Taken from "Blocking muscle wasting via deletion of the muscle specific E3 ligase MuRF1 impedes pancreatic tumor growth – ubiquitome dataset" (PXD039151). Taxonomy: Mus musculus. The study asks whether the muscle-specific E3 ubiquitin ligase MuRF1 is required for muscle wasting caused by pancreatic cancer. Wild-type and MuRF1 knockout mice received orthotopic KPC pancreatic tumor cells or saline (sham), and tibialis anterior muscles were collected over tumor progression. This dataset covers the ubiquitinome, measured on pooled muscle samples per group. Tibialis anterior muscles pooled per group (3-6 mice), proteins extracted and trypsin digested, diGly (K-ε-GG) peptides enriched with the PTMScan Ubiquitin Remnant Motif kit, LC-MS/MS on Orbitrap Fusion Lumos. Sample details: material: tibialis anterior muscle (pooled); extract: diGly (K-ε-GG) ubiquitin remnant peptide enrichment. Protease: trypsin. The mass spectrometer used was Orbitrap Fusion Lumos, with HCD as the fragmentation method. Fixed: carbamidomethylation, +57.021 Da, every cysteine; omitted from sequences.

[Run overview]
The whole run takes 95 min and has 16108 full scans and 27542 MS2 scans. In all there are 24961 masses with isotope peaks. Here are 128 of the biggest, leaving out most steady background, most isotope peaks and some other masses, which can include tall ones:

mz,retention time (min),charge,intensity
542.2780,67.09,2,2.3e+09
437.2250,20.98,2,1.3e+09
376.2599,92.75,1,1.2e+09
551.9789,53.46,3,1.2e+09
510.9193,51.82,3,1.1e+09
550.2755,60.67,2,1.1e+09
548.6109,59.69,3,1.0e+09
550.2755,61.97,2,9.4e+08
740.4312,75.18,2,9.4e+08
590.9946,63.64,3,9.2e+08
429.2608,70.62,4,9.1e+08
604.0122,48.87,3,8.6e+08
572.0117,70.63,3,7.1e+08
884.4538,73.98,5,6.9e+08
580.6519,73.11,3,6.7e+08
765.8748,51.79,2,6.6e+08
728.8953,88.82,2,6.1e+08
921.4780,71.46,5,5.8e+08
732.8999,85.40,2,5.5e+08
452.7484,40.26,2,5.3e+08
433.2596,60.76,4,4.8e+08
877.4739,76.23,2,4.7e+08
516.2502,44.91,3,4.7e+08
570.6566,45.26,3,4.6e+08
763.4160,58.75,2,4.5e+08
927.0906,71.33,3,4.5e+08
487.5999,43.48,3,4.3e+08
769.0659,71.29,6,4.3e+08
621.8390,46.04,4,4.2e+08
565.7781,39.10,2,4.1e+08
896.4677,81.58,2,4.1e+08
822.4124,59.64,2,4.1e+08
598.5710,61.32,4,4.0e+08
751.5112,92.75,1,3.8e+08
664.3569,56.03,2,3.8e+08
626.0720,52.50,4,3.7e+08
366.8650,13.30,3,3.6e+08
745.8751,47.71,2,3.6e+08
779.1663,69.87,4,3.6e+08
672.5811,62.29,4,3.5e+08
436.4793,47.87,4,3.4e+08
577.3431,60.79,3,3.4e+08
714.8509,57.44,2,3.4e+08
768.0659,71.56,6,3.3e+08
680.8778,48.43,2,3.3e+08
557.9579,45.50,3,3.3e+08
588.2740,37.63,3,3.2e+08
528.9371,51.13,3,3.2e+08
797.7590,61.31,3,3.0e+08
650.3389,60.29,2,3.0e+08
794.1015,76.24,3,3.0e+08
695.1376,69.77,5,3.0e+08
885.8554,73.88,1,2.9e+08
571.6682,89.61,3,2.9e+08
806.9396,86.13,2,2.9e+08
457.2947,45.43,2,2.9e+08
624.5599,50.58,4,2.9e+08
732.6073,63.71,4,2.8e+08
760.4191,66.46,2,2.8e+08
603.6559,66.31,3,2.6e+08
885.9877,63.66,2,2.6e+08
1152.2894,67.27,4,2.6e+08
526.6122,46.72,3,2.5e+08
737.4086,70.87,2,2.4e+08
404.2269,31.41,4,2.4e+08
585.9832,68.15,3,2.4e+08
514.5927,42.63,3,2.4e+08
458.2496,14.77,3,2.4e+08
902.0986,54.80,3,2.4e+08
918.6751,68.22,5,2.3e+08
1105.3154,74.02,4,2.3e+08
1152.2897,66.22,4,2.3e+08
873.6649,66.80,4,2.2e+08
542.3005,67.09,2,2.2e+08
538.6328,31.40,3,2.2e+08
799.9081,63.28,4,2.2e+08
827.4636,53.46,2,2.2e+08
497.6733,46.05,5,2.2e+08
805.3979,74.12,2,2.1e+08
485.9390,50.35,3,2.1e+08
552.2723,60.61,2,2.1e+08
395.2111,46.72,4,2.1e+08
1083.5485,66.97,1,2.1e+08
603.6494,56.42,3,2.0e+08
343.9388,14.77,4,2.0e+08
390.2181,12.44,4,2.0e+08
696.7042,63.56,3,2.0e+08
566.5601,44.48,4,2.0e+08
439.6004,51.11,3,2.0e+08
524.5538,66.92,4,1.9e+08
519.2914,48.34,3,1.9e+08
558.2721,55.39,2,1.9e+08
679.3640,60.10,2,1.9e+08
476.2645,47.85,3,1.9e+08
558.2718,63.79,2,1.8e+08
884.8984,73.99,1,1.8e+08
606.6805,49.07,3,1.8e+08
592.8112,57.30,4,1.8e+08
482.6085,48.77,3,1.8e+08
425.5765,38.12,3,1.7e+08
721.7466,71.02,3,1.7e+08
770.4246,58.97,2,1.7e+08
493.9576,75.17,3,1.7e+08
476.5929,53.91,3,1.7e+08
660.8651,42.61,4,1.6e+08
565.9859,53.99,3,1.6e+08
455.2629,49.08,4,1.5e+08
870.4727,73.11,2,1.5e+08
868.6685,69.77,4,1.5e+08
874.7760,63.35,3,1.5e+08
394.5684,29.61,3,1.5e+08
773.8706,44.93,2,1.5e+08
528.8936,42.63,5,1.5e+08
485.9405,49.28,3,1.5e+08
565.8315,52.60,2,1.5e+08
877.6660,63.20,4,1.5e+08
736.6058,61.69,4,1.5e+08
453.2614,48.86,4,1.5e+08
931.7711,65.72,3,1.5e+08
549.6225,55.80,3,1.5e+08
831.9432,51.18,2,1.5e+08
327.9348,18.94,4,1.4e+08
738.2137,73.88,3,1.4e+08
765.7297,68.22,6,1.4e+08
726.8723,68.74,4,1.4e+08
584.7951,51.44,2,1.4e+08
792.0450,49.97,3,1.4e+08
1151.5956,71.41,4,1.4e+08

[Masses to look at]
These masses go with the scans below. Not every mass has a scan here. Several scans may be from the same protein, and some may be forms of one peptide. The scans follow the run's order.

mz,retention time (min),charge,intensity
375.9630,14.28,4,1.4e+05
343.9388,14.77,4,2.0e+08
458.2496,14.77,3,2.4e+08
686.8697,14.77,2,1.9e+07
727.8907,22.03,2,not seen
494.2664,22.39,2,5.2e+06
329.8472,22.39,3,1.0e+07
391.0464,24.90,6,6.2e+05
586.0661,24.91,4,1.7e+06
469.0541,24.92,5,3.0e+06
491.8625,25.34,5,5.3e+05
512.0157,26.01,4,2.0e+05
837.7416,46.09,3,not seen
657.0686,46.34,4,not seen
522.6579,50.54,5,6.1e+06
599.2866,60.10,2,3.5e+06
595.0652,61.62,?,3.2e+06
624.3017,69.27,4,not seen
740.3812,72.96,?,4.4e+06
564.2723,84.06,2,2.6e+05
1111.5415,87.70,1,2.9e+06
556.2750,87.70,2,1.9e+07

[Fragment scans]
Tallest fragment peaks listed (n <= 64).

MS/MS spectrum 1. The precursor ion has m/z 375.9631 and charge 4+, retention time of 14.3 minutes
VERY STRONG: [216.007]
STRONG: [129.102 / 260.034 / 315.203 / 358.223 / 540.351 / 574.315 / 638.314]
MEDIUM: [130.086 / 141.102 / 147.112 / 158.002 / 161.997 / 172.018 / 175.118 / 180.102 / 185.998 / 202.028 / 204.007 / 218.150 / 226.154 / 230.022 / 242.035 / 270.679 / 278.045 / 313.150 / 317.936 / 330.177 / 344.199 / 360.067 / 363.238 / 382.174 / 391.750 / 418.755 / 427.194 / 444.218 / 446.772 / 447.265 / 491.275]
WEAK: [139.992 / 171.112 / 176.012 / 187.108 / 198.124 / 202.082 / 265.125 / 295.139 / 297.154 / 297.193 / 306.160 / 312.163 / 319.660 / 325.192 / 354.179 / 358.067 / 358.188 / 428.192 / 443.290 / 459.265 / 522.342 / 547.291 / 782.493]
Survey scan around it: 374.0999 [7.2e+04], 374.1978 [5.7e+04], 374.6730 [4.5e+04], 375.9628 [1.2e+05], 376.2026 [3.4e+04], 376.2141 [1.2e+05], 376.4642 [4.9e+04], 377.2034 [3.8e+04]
Annotation:
147.11  y1+
218.15  y2+
315.20  y3+
540.35  y5+
270.68  y5++
782.49  y6+
391.75  y6++
330.18  b3+
444.22  b4+
129.10  y1-H2O+
130.09  y1-NH3+
297.19  y3-H2O+
447.27  y7-NH3++
198.12  b2-H2O+
312.16  b3-H2O+
313.15  b3-NH3+
427.19  b4-NH3+
Assignment: KSNNFQK(gg)PKPAK, very high, 99%
Protein: Myosin-4 (Myh4, Q5SX39) (or a close relative)

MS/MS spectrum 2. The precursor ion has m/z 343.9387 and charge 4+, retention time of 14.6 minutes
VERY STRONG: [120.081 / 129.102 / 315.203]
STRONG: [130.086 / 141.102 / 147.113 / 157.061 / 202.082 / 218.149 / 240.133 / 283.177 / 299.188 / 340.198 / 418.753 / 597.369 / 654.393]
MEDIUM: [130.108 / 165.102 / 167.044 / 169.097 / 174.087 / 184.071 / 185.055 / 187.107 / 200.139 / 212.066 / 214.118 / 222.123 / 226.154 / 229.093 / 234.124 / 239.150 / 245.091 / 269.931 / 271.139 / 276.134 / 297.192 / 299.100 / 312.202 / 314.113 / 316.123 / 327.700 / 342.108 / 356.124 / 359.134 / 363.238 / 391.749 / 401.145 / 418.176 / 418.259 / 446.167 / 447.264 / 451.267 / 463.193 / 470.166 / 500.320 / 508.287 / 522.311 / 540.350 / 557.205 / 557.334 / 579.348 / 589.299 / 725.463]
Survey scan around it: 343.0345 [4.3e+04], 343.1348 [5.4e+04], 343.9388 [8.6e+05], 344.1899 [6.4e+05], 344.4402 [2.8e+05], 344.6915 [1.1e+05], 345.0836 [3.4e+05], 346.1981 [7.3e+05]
Against scan 1, the neutral mass is about 128.10 Da lighter. The peaks in common include that scan's y1+, y2+, y3+ and y6++. Shifted by that mass: scan 1's b3+ to 202.08 (b2+ here), b4+ to 316.12 (b3+ here), y6+ to 654.39 (y5+ here).
Annotation:
147.11  y1+
218.15  y2+
315.20  y3+
557.33  y4+
654.39  y5+
327.70  y5++
391.75  y6++
202.08  b2+
316.12  b3+
463.19  b4+
129.10  y1-H2O+
130.09  y1-NH3+
200.14  y2-H2O+
297.19  y3-H2O+
447.26  y7-NH3++
184.07  b2-H2O+
185.06  b2-NH3+
299.10  b3-NH3+
446.17  b4-NH3+
174.09  a2+
141.10  int. PA-CO
169.10  int. PA
226.15  int. KP
229.09  int. NN
276.13  int. FQ
312.20  int. PK(gg)-CO
340.20  int. PK(gg)
508.29  int. PK(gg)PA
120.08  immonium F
Assignment: SNNFQKPK(gg)PAK, very high, 99%
Protein: Myosin-4 (Myh4, Q5SX39) (or a close relative)

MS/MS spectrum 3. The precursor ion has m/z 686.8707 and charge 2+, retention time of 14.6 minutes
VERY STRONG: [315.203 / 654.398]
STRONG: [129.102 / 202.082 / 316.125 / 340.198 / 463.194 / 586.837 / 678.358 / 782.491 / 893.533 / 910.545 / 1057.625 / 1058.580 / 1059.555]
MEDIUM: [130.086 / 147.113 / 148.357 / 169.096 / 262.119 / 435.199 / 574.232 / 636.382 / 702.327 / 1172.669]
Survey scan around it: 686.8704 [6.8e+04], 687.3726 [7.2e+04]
Same neutral mass as scan 2, in a different charge state and at about the same time. Recurring here: scan 2's b2+, b3+, b4+, y1+, y3+ and y5+.
Annotation:
147.11  y1+
315.20  y3+
654.40  y5+
782.49  y6+
910.55  y7+
1057.63  y8+
202.08  b2+
316.13  b3+
463.19  b4+
129.10  y1-H2O+
130.09  y1-NH3+
893.53  y7-NH3+
574.23  b5-NH3+
702.33  b6-NH3+
435.20  a4+
678.36  precursor-NH3++
169.10  int. PA
262.12  int. NF
340.20  int. PK(gg)
Assignment: SNNFQKPK(gg)PAK, very high, 99%
Protein: Myosin-4 (Myh4, Q5SX39) (or a close relative)

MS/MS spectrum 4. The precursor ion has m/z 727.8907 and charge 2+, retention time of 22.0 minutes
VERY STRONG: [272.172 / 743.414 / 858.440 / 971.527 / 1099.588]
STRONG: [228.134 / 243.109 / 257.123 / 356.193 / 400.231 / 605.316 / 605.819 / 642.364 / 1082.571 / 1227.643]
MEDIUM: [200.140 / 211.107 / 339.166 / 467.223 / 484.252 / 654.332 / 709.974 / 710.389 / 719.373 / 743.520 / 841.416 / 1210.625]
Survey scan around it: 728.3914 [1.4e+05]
Annotation:
272.17  y2+
400.23  y3+
642.36  y4+
743.41  y5+
858.44  y6+
971.53  y7+
1099.59  y8+
1227.64  y9+
228.13  b2+
356.19  b3+
484.25  b4+
841.42  y6-NH3+
1210.63  y9-NH3+
605.32  y9-H2O++
211.11  b2-NH3+
339.17  b3-NH3+
467.22  b4-NH3+
200.14  a2+
719.37  precursor-NH3++
243.11  int. NQ
257.12  int. QQ
605.82  y9-H2O++ isotope
Assignment: INQQLDTK(gg)QPR, very high, 99%
Protein: Myosin-4 (Myh4, Q5SX39) (or a close relative)

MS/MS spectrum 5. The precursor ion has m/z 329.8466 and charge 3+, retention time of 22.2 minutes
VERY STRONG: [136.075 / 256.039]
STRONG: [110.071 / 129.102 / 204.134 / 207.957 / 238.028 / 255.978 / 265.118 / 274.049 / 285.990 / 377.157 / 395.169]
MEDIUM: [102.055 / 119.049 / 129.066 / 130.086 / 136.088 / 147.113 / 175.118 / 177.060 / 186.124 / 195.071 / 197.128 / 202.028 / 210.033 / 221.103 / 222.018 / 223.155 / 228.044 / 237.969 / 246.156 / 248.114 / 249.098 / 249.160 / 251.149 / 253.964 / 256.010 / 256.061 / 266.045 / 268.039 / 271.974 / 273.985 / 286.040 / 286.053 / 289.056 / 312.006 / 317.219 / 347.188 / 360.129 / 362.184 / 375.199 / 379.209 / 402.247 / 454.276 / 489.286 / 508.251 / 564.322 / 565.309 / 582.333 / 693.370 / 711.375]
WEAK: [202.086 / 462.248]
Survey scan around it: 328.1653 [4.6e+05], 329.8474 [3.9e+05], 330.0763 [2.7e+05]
Annotation:
147.11  y1+
204.13  y2+
317.22  y3+
454.28  y4+
582.33  y5+
711.38  y6+
129.10  y1-H2O+
130.09  y1-NH3+
186.12  y2-H2O+
565.31  y5-NH3+
693.37  y6-H2O+
347.19  y6-H2O++
249.16  a2+
377.16  int. EQH-H2O
379.21  int. QHL
395.17  int. EQH
508.25  int. EQHL
102.06  immonium E
110.07  immonium H
136.08  immonium Y
Assignment: LYEQHLGK, very high, 99%
Protein: Myosin-4 (Myh4, Q5SX39) (or a close relative)

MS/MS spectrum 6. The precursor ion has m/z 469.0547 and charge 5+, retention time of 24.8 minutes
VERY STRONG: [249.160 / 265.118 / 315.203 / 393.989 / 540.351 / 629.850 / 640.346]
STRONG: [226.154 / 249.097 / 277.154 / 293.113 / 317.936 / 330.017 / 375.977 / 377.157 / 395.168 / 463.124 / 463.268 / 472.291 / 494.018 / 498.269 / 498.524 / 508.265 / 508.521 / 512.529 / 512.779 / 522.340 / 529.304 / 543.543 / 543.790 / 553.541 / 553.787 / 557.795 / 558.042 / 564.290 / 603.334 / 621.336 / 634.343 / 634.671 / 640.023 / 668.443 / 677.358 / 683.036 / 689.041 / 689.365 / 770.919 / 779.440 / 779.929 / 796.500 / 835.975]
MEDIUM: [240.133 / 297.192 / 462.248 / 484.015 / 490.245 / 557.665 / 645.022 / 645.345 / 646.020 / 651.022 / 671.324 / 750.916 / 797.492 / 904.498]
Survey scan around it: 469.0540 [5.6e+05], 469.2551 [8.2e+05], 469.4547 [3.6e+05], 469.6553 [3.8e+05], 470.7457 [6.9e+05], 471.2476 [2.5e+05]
Annotation:
315.20  y3+
540.35  y5+
668.44  y6+
796.50  y7+
472.29  y8++
529.30  y9++
629.85  y11++
750.92  y12++
779.44  y13++
835.98  y14++
904.50  y15++
603.33  y15+++
646.02  y16+++
689.04  y17+++
277.15  b2+
671.32  b5+
297.19  y3-H2O+
621.34  y11-NH3++
770.92  y13-NH3++
249.16  a2+
377.16  int. EQH-H2O
395.17  int. EQH
Assignment: LYEQHLGK(gg)SNNFQKPKPAK, very high, 99%
Protein: Myosin-4 (Myh4, Q5SX39) (or a close relative)

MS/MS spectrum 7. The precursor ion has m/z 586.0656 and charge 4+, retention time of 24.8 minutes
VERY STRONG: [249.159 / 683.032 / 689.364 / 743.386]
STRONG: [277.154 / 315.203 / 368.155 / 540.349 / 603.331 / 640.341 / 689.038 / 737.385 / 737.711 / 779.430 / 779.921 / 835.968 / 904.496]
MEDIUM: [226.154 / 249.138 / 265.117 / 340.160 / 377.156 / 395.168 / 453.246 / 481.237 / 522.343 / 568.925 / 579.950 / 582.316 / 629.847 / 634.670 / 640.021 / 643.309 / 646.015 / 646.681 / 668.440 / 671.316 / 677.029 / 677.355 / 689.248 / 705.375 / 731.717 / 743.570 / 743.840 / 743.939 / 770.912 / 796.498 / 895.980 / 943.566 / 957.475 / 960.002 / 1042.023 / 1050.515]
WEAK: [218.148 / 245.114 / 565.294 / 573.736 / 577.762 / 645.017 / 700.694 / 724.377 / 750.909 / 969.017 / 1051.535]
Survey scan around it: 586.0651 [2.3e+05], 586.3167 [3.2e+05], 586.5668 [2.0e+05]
Same neutral mass as scan 6, in a different charge state and at about the same time. Shared peaks include that scan's y11++, y12++, y13++, y14++, y15++, y15+++, y16+++ and y17+++.
Annotation:
218.15  y2+
315.20  y3+
540.35  y5+
668.44  y6+
796.50  y7+
943.57  y8+
629.85  y11++
750.91  y12++
779.43  y13++
835.97  y14++
904.50  y15++
603.33  y15+++
646.02  y16+++
689.04  y17+++
743.39  y18+++
277.15  b2+
671.32  b5+
770.91  y13-NH3++
895.98  y15-NH3++
960.00  y16-NH3++
249.16  a2+
226.15  int. KP
377.16  int. EQH-H2O
395.17  int. EQH
Assignment: LYEQHLGK(gg)SNNFQKPKPAK, very high, 99%
Protein: Myosin-4 (Myh4, Q5SX39) (or a close relative)

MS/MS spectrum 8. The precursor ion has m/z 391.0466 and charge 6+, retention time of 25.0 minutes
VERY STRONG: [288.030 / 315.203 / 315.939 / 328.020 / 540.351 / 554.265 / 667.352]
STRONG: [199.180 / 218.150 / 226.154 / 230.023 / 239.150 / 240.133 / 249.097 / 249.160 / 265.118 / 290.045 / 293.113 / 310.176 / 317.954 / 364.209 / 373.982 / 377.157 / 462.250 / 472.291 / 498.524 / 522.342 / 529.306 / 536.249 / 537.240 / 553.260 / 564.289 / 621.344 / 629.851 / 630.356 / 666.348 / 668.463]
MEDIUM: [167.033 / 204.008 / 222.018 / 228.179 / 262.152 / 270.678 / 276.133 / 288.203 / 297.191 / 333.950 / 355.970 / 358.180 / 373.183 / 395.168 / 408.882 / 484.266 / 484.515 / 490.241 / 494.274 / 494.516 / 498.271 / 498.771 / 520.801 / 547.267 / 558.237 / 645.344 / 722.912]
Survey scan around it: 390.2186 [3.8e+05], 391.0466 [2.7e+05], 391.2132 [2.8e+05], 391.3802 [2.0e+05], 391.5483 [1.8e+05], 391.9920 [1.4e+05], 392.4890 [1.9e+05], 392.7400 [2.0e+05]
The same neutral mass as scan 6, at another charge and at about the same time. The peaks in common include that scan's y3+, y5+, y8++, y9++ and y11++.
Annotation:
218.15  y2+
315.20  y3+
540.35  y5+
270.68  y5++
472.29  y8++
529.31  y9++
629.85  y11++
297.19  y3-H2O+
520.80  y9-NH3++
621.34  y11-NH3++
249.16  a2+
377.16  int. EQH-H2O
395.17  int. EQH
630.36  y11++ isotope
Assignment: LYEQHLGK(gg)SNNFQKPKPAK, high, 90%
Protein: Myosin-4 (Myh4, Q5SX39) (or a close relative)

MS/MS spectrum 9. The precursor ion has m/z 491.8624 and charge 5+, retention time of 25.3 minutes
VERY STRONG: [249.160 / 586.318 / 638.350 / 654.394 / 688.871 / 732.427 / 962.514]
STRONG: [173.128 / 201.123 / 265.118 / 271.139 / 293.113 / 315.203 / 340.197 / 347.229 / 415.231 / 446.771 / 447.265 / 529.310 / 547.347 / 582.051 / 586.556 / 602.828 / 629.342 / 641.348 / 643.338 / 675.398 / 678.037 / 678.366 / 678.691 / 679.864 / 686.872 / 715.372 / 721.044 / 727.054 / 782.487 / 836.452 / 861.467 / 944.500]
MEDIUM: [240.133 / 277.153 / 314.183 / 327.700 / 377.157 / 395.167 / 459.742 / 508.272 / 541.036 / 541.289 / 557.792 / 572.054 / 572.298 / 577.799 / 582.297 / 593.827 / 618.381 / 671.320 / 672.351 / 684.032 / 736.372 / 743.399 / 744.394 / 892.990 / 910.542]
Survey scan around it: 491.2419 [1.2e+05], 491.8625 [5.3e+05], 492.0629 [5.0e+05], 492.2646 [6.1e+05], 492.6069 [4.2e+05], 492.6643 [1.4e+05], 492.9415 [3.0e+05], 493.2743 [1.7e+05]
Compared with scan 6, this peptide measures about 114.04 Da heavier. Shared peaks include that scan's b2+, b5+ and y3+. Shifted by that mass, divided by the ion's charge: scan 6's y5+ to 654.39, y6+ to 782.49, y7+ to 910.54, y8++ to 529.31, y11++ to 686.87.
Annotation:
315.20  y3+
654.39  y5+
327.70  y5++
782.49  y6+
910.54  y7+
529.31  y8++
686.87  y11++
836.45  y13++
892.99  y14++
641.35  y15+++
684.03  y16+++
727.05  y17+++
277.15  b2+
671.32  b5+
201.12  y2-NH3+
447.27  y7-NH3++
678.37  y11-NH3++
249.16  a2+
377.16  int. EQH-H2O
395.17  int. EQH
Assignment: LYEQHLGK(gg)SNNFQKPK(gg)PAK, high, 85%
Protein: Myosin-4 (Myh4, Q5SX39) (or a close relative)

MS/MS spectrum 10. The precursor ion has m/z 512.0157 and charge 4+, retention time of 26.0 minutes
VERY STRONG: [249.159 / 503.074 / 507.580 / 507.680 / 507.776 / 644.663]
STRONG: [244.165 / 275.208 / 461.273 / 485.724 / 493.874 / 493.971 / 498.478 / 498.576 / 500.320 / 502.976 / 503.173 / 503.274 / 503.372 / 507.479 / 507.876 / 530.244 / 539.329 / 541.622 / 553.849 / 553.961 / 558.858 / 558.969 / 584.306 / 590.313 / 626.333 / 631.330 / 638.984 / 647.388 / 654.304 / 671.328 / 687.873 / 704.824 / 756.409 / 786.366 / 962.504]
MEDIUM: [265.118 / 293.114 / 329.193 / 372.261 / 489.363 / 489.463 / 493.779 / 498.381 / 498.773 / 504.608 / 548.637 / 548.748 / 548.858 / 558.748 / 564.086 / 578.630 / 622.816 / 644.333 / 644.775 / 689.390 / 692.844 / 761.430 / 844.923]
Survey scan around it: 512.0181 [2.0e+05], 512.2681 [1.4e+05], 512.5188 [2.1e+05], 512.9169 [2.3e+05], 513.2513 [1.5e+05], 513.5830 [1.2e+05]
Compared with scan 7, this peptide measures about 296.20 Da lighter. Moved by the same mass, divided by the ion's charge: scan 7's y13++ to 631.33 (y10++ here), y14++ to 687.87 (y11++ here), y15++ to 756.41 (y12++ here), y15+++ to 504.61 (y12+++ here), y17+++ to 590.31 (y14+++ here).
Annotation:
244.17  y2+
372.26  y3+
500.32  y4+
647.39  y5+
761.43  y6+
962.50  y8+
631.33  y10++
687.87  y11++
756.41  y12++
504.61  y12+++
590.31  y14+++
644.66  y15+++
622.82  y10-NH3++
249.16  a2+
Assignment: LYEQHLGK(gg)SNNFQKPK, high, 90%
Protein: Myosin-4 (Myh4, Q5SX39) (or a close relative)

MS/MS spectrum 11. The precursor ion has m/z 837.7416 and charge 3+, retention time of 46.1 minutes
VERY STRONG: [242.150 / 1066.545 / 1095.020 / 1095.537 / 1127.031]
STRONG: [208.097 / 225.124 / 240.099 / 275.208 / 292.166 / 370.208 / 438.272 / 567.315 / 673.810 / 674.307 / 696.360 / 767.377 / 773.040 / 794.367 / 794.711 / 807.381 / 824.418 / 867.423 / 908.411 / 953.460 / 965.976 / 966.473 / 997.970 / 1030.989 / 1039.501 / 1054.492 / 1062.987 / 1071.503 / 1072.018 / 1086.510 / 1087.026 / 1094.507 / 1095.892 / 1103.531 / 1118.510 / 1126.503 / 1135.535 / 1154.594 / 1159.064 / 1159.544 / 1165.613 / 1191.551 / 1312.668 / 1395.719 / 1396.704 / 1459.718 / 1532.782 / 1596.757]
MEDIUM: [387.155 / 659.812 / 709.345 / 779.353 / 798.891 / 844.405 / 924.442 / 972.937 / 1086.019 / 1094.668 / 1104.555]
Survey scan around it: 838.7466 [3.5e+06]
Annotation:
275.21  y2+
438.27  y3+
567.32  y4+
696.36  y5+
824.42  y6+
953.46  y7+
1066.55  y8+
1165.61  y9+
1312.67  y10+
1459.72  y11+
1596.76  y12+
798.89  y12++
867.42  y13++
924.44  y14++
997.97  y15++
1071.50  y16++
1135.54  y17++
242.15  b2+
370.21  b3+
673.81  b10++
844.41  b13++
807.38  y6-NH3+
1395.72  y11-CH4SO+
1532.78  y12-CH4SO+
965.98  y15-CH4SO++
1062.99  y16-NH3++
1127.03  y17-NH3++
225.12  b2-NH3+
292.17  int. YK
387.16  int. EQE
674.31  b10++ isotope
966.47  y15-CH4SO++ isotope
Assignment: LQQFFNHHM(ox)FVLEQEEYKK, very high, 99%
Protein: Myosin-4 (Myh4, Q5SX39) (or a close relative)

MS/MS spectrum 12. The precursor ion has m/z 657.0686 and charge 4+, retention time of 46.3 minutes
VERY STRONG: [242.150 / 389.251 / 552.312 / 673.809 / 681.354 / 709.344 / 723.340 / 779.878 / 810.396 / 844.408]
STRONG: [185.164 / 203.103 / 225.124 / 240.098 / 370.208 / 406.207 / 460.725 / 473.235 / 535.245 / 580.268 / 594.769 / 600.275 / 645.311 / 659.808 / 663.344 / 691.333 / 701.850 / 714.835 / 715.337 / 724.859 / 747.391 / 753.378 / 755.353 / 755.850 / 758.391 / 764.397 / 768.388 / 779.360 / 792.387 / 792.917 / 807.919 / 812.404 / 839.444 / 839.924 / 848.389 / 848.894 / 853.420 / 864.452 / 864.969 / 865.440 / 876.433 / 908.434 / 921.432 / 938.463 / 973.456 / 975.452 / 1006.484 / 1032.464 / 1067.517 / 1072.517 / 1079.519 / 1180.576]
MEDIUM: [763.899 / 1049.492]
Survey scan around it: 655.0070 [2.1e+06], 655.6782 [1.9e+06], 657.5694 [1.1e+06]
Relative to scan 11, the neutral mass is about 114.04 Da heavier. Shared peaks include that scan's b2+, b3+, b10++ and b13++. Shifted by that mass: scan 11's y2+ to 389.25, y3+ to 552.31, y4+ to 681.35, y5+ to 810.40, y6+ to 938.46.
Annotation:
389.25  y2+
552.31  y3+
681.35  y4+
810.40  y5+
938.46  y6+
1180.58  y8+
242.15  b2+
370.21  b3+
600.28  b9++
673.81  b10++
723.34  b11++
779.88  b12++
844.41  b13++
908.43  b14++
663.34  y4-H2O+
792.39  y5-H2O+
921.43  y6-NH3+
460.73  y6-H2O++
1049.49  y7-H2O+
225.12  b2-NH3+
714.84  b11-NH3++
406.21  int. YK(gg)
715.34  b11-NH3++ isotope
Assignment: LQQFFNHHM(ox)FVLEQEEYK(gg)K, very high, 98%
Protein: Myosin-4 (Myh4, Q5SX39) (or a close relative)

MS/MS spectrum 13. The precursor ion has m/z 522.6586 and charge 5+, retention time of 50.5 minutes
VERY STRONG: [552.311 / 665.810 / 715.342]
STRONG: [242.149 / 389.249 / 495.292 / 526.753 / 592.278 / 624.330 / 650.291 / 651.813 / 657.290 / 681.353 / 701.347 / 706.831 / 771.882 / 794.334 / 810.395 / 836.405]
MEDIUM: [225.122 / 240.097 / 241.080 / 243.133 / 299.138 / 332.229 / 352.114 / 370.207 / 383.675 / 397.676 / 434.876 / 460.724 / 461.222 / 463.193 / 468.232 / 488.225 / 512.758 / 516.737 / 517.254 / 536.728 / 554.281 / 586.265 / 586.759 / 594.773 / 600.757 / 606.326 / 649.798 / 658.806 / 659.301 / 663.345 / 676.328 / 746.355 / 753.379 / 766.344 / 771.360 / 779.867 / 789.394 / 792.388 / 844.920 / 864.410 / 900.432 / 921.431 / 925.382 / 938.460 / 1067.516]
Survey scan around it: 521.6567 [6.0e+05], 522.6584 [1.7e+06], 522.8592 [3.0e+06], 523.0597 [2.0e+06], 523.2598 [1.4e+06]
Against scan 12, this peptide measures about 15.99 Da lighter. Recurring here: scan 12's b2+, b3+, y2+, y3+, y4+, y5+ and y6+. Shifted by that mass, divided by the ion's charge: scan 12's b9++ to 592.28, b10++ to 665.81, b11++ to 715.34, b12++ to 771.88, b13++ to 836.41.
Annotation:
389.25  y2+
552.31  y3+
681.35  y4+
810.40  y5+
938.46  y6+
242.15  b2+
370.21  b3+
526.75  b8++
592.28  b9++
665.81  b10++
715.34  b11++
771.88  b12++
836.41  b13++
900.43  b14++
663.35  y4-H2O+
792.39  y5-H2O+
921.43  y6-NH3+
460.72  y6-H2O++
461.22  y6-NH3++
225.12  b2-NH3+
657.29  b10-NH3++
706.83  b11-NH3++
243.13  int. LE
Assignment: LQQFFNHHMFVLEQEEYK(gg)K, moderate, 80%; else LQQFFNHHMFVLEQEEYKK(gg), very low, 15%
Protein: Myosin-4 (Myh4, Q5SX39) (or a close relative)

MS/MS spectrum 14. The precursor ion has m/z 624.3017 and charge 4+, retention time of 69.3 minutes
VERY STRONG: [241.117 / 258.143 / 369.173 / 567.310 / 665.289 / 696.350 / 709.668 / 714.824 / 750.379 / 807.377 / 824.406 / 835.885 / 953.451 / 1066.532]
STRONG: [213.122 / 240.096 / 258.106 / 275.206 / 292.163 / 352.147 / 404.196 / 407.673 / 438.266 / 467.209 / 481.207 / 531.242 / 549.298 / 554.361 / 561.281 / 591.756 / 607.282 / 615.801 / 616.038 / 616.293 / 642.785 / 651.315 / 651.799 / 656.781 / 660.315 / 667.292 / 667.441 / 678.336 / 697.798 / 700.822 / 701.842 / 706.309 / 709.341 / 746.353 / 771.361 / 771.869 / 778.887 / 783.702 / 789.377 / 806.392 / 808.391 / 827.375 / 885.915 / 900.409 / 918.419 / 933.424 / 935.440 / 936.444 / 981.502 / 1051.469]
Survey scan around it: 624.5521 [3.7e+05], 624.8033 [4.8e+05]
Annotation:
275.21  y2+
438.27  y3+
567.31  y4+
696.35  y5+
824.41  y6+
953.45  y7+
1066.53  y8+
591.76  b9++
665.29  b10++
714.82  b11++
771.36  b12++
835.89  b13++
549.30  y4-H2O+
678.34  y5-H2O+
806.39  y6-H2O+
807.38  y6-NH3+
404.20  y6-NH3++
935.44  y7-H2O+
656.78  b10-NH3++
706.31  b11-NH3++
827.38  b13-NH3++
240.10  int. EQ-H2O
258.11  int. EQ
292.16  int. YK
771.87  b12++ isotope
936.44  y7-H2O+ isotope
Assignment: LQQFFN(-nh3)HHM(ox)FVLEQEEYKK, very low, 25%; else LQ(-nh3)QFFNHHM(ox)FVLEQEEYKK, very low, 25%; else LQQ(-nh3)FFNHHM(ox)FVLEQEEYKK, very low, 20%
Protein: Myosin-4 (Myh4, Q5SX39) (or a close relative), if the peptide is right

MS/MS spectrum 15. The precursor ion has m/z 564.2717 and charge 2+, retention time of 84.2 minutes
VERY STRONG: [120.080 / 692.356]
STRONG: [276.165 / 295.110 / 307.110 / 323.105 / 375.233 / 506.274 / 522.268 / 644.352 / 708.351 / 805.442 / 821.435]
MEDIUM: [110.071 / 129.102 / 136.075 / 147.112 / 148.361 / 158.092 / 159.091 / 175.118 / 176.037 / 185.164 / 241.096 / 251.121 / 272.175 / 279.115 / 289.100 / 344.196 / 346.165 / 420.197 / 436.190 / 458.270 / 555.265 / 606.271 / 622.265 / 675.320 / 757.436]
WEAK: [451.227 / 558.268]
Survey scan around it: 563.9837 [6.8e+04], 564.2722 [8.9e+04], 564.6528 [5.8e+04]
Annotation:
175.12  y1+
276.17  y2+
375.23  y3+
506.27  y4+
692.36  y5+
805.44  y6+
176.04  b1+
323.11  b2+
436.19  b3+
622.27  b4+
158.09  y1-NH3+
675.32  y5-NH3+
558.27  b4-CH4SO+
295.11  a2+
555.27  precursor-H2O++
120.08  immonium F
159.09  immonium W
Assignment: (fo)-M(ox)FLWMVTR, high, 85%
Protein: Myosin-4 (Myh4, Q5SX39) (or a close relative)

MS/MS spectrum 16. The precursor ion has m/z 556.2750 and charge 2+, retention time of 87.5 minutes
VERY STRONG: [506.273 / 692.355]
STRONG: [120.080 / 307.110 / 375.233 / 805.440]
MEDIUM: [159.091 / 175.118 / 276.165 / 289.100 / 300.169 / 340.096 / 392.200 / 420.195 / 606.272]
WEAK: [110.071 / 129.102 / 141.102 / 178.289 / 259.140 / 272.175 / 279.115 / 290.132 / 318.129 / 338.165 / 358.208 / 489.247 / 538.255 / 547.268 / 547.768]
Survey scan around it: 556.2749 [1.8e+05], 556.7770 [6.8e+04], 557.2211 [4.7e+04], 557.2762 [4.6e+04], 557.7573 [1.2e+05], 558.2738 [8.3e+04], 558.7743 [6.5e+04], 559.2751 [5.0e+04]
Against scan 15, this peptide measures about 15.99 Da lighter. Recurring here: that scan's y1+, y2+, y3+, y4+, y5+ and y6+. Shifted by that mass: that scan's b2+ to 307.11, b3+ to 420.20, b4+ to 606.27.
Annotation:
175.12  y1+
276.17  y2+
375.23  y3+
506.27  y4+
692.36  y5+
805.44  y6+
307.11  b2+
420.20  b3+
606.27  b4+
259.14  y2-NH3+
358.21  y3-NH3+
489.25  y4-NH3+
338.17  y5-NH3++
289.10  b2-H2O+
279.12  a2+
392.20  a3+
547.27  precursor-H2O++
272.18  int. LW-CO
300.17  int. LW
120.08  immonium F
159.09  immonium W
547.77  precursor-H2O++ isotope
Assignment: (fo)-MFLWMVTR, high, 85%
Protein: Myosin-4 (Myh4, Q5SX39) (or a close relative)

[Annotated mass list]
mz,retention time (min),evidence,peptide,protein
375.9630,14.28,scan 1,KSNNFQK(gg)PKPAK,Myh4 (or a close relative)
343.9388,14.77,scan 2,SNNFQKPK(gg)PAK,Myh4 (or a close relative)
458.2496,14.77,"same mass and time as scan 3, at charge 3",SNNFQKPK(gg)PAK,Myh4 (or a close relative)
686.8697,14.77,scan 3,SNNFQKPK(gg)PAK,Myh4 (or a close relative)
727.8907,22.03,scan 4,INQQLDTK(gg)QPR,Myh4 (or a close relative)
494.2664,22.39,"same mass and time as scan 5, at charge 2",LYEQHLGK,Myh4 (or a close relative)
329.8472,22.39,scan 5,LYEQHLGK,Myh4 (or a close relative)
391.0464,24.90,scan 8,LYEQHLGK(gg)SNNFQKPKPAK,Myh4 (or a close relative)
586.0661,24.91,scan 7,LYEQHLGK(gg)SNNFQKPKPAK,Myh4 (or a close relative)
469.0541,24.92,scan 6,LYEQHLGK(gg)SNNFQKPKPAK,Myh4 (or a close relative)
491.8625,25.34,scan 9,LYEQHLGK(gg)SNNFQKPK(gg)PAK,Myh4 (or a close relative)
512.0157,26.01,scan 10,LYEQHLGK(gg)SNNFQKPK,Myh4 (or a close relative)
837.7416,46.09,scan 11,LQQFFNHHM(ox)FVLEQEEYKK,Myh4 (or a close relative)
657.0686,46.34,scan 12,LQQFFNHHM(ox)FVLEQEEYK(gg)K,Myh4 (or a close relative)
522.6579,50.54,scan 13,LQQFFNHHMFVLEQEEYK(gg)K (site uncertain),Myh4 (or a close relative)
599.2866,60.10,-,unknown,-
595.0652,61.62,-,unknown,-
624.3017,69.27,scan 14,LQQFFN(-nh3)HHM(ox)FVLEQEEYKK (only a guess),"Myh4 (or a close relative), if the peptide is right"
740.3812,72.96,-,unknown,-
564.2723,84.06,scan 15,(fo)-M(ox)FLWMVTR,Myh4 (or a close relative)
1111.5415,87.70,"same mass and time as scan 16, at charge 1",(fo)-MFLWMVTR,Myh4 (or a close relative)
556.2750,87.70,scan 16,(fo)-MFLWMVTR,Myh4 (or a close relative)

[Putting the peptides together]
- Scans 1, 2, 3, 4, 5, 6, 7, 8, 9, 10, 11, 12, 13, 15 and 16: 8 peptides of Myosin-4 (Myh4, Q5SX39). These scans cover residues 438-456, 488-506 and 555-573 of its 1939 residues. Each could also come from a close relative. Scan 14 may belong here too.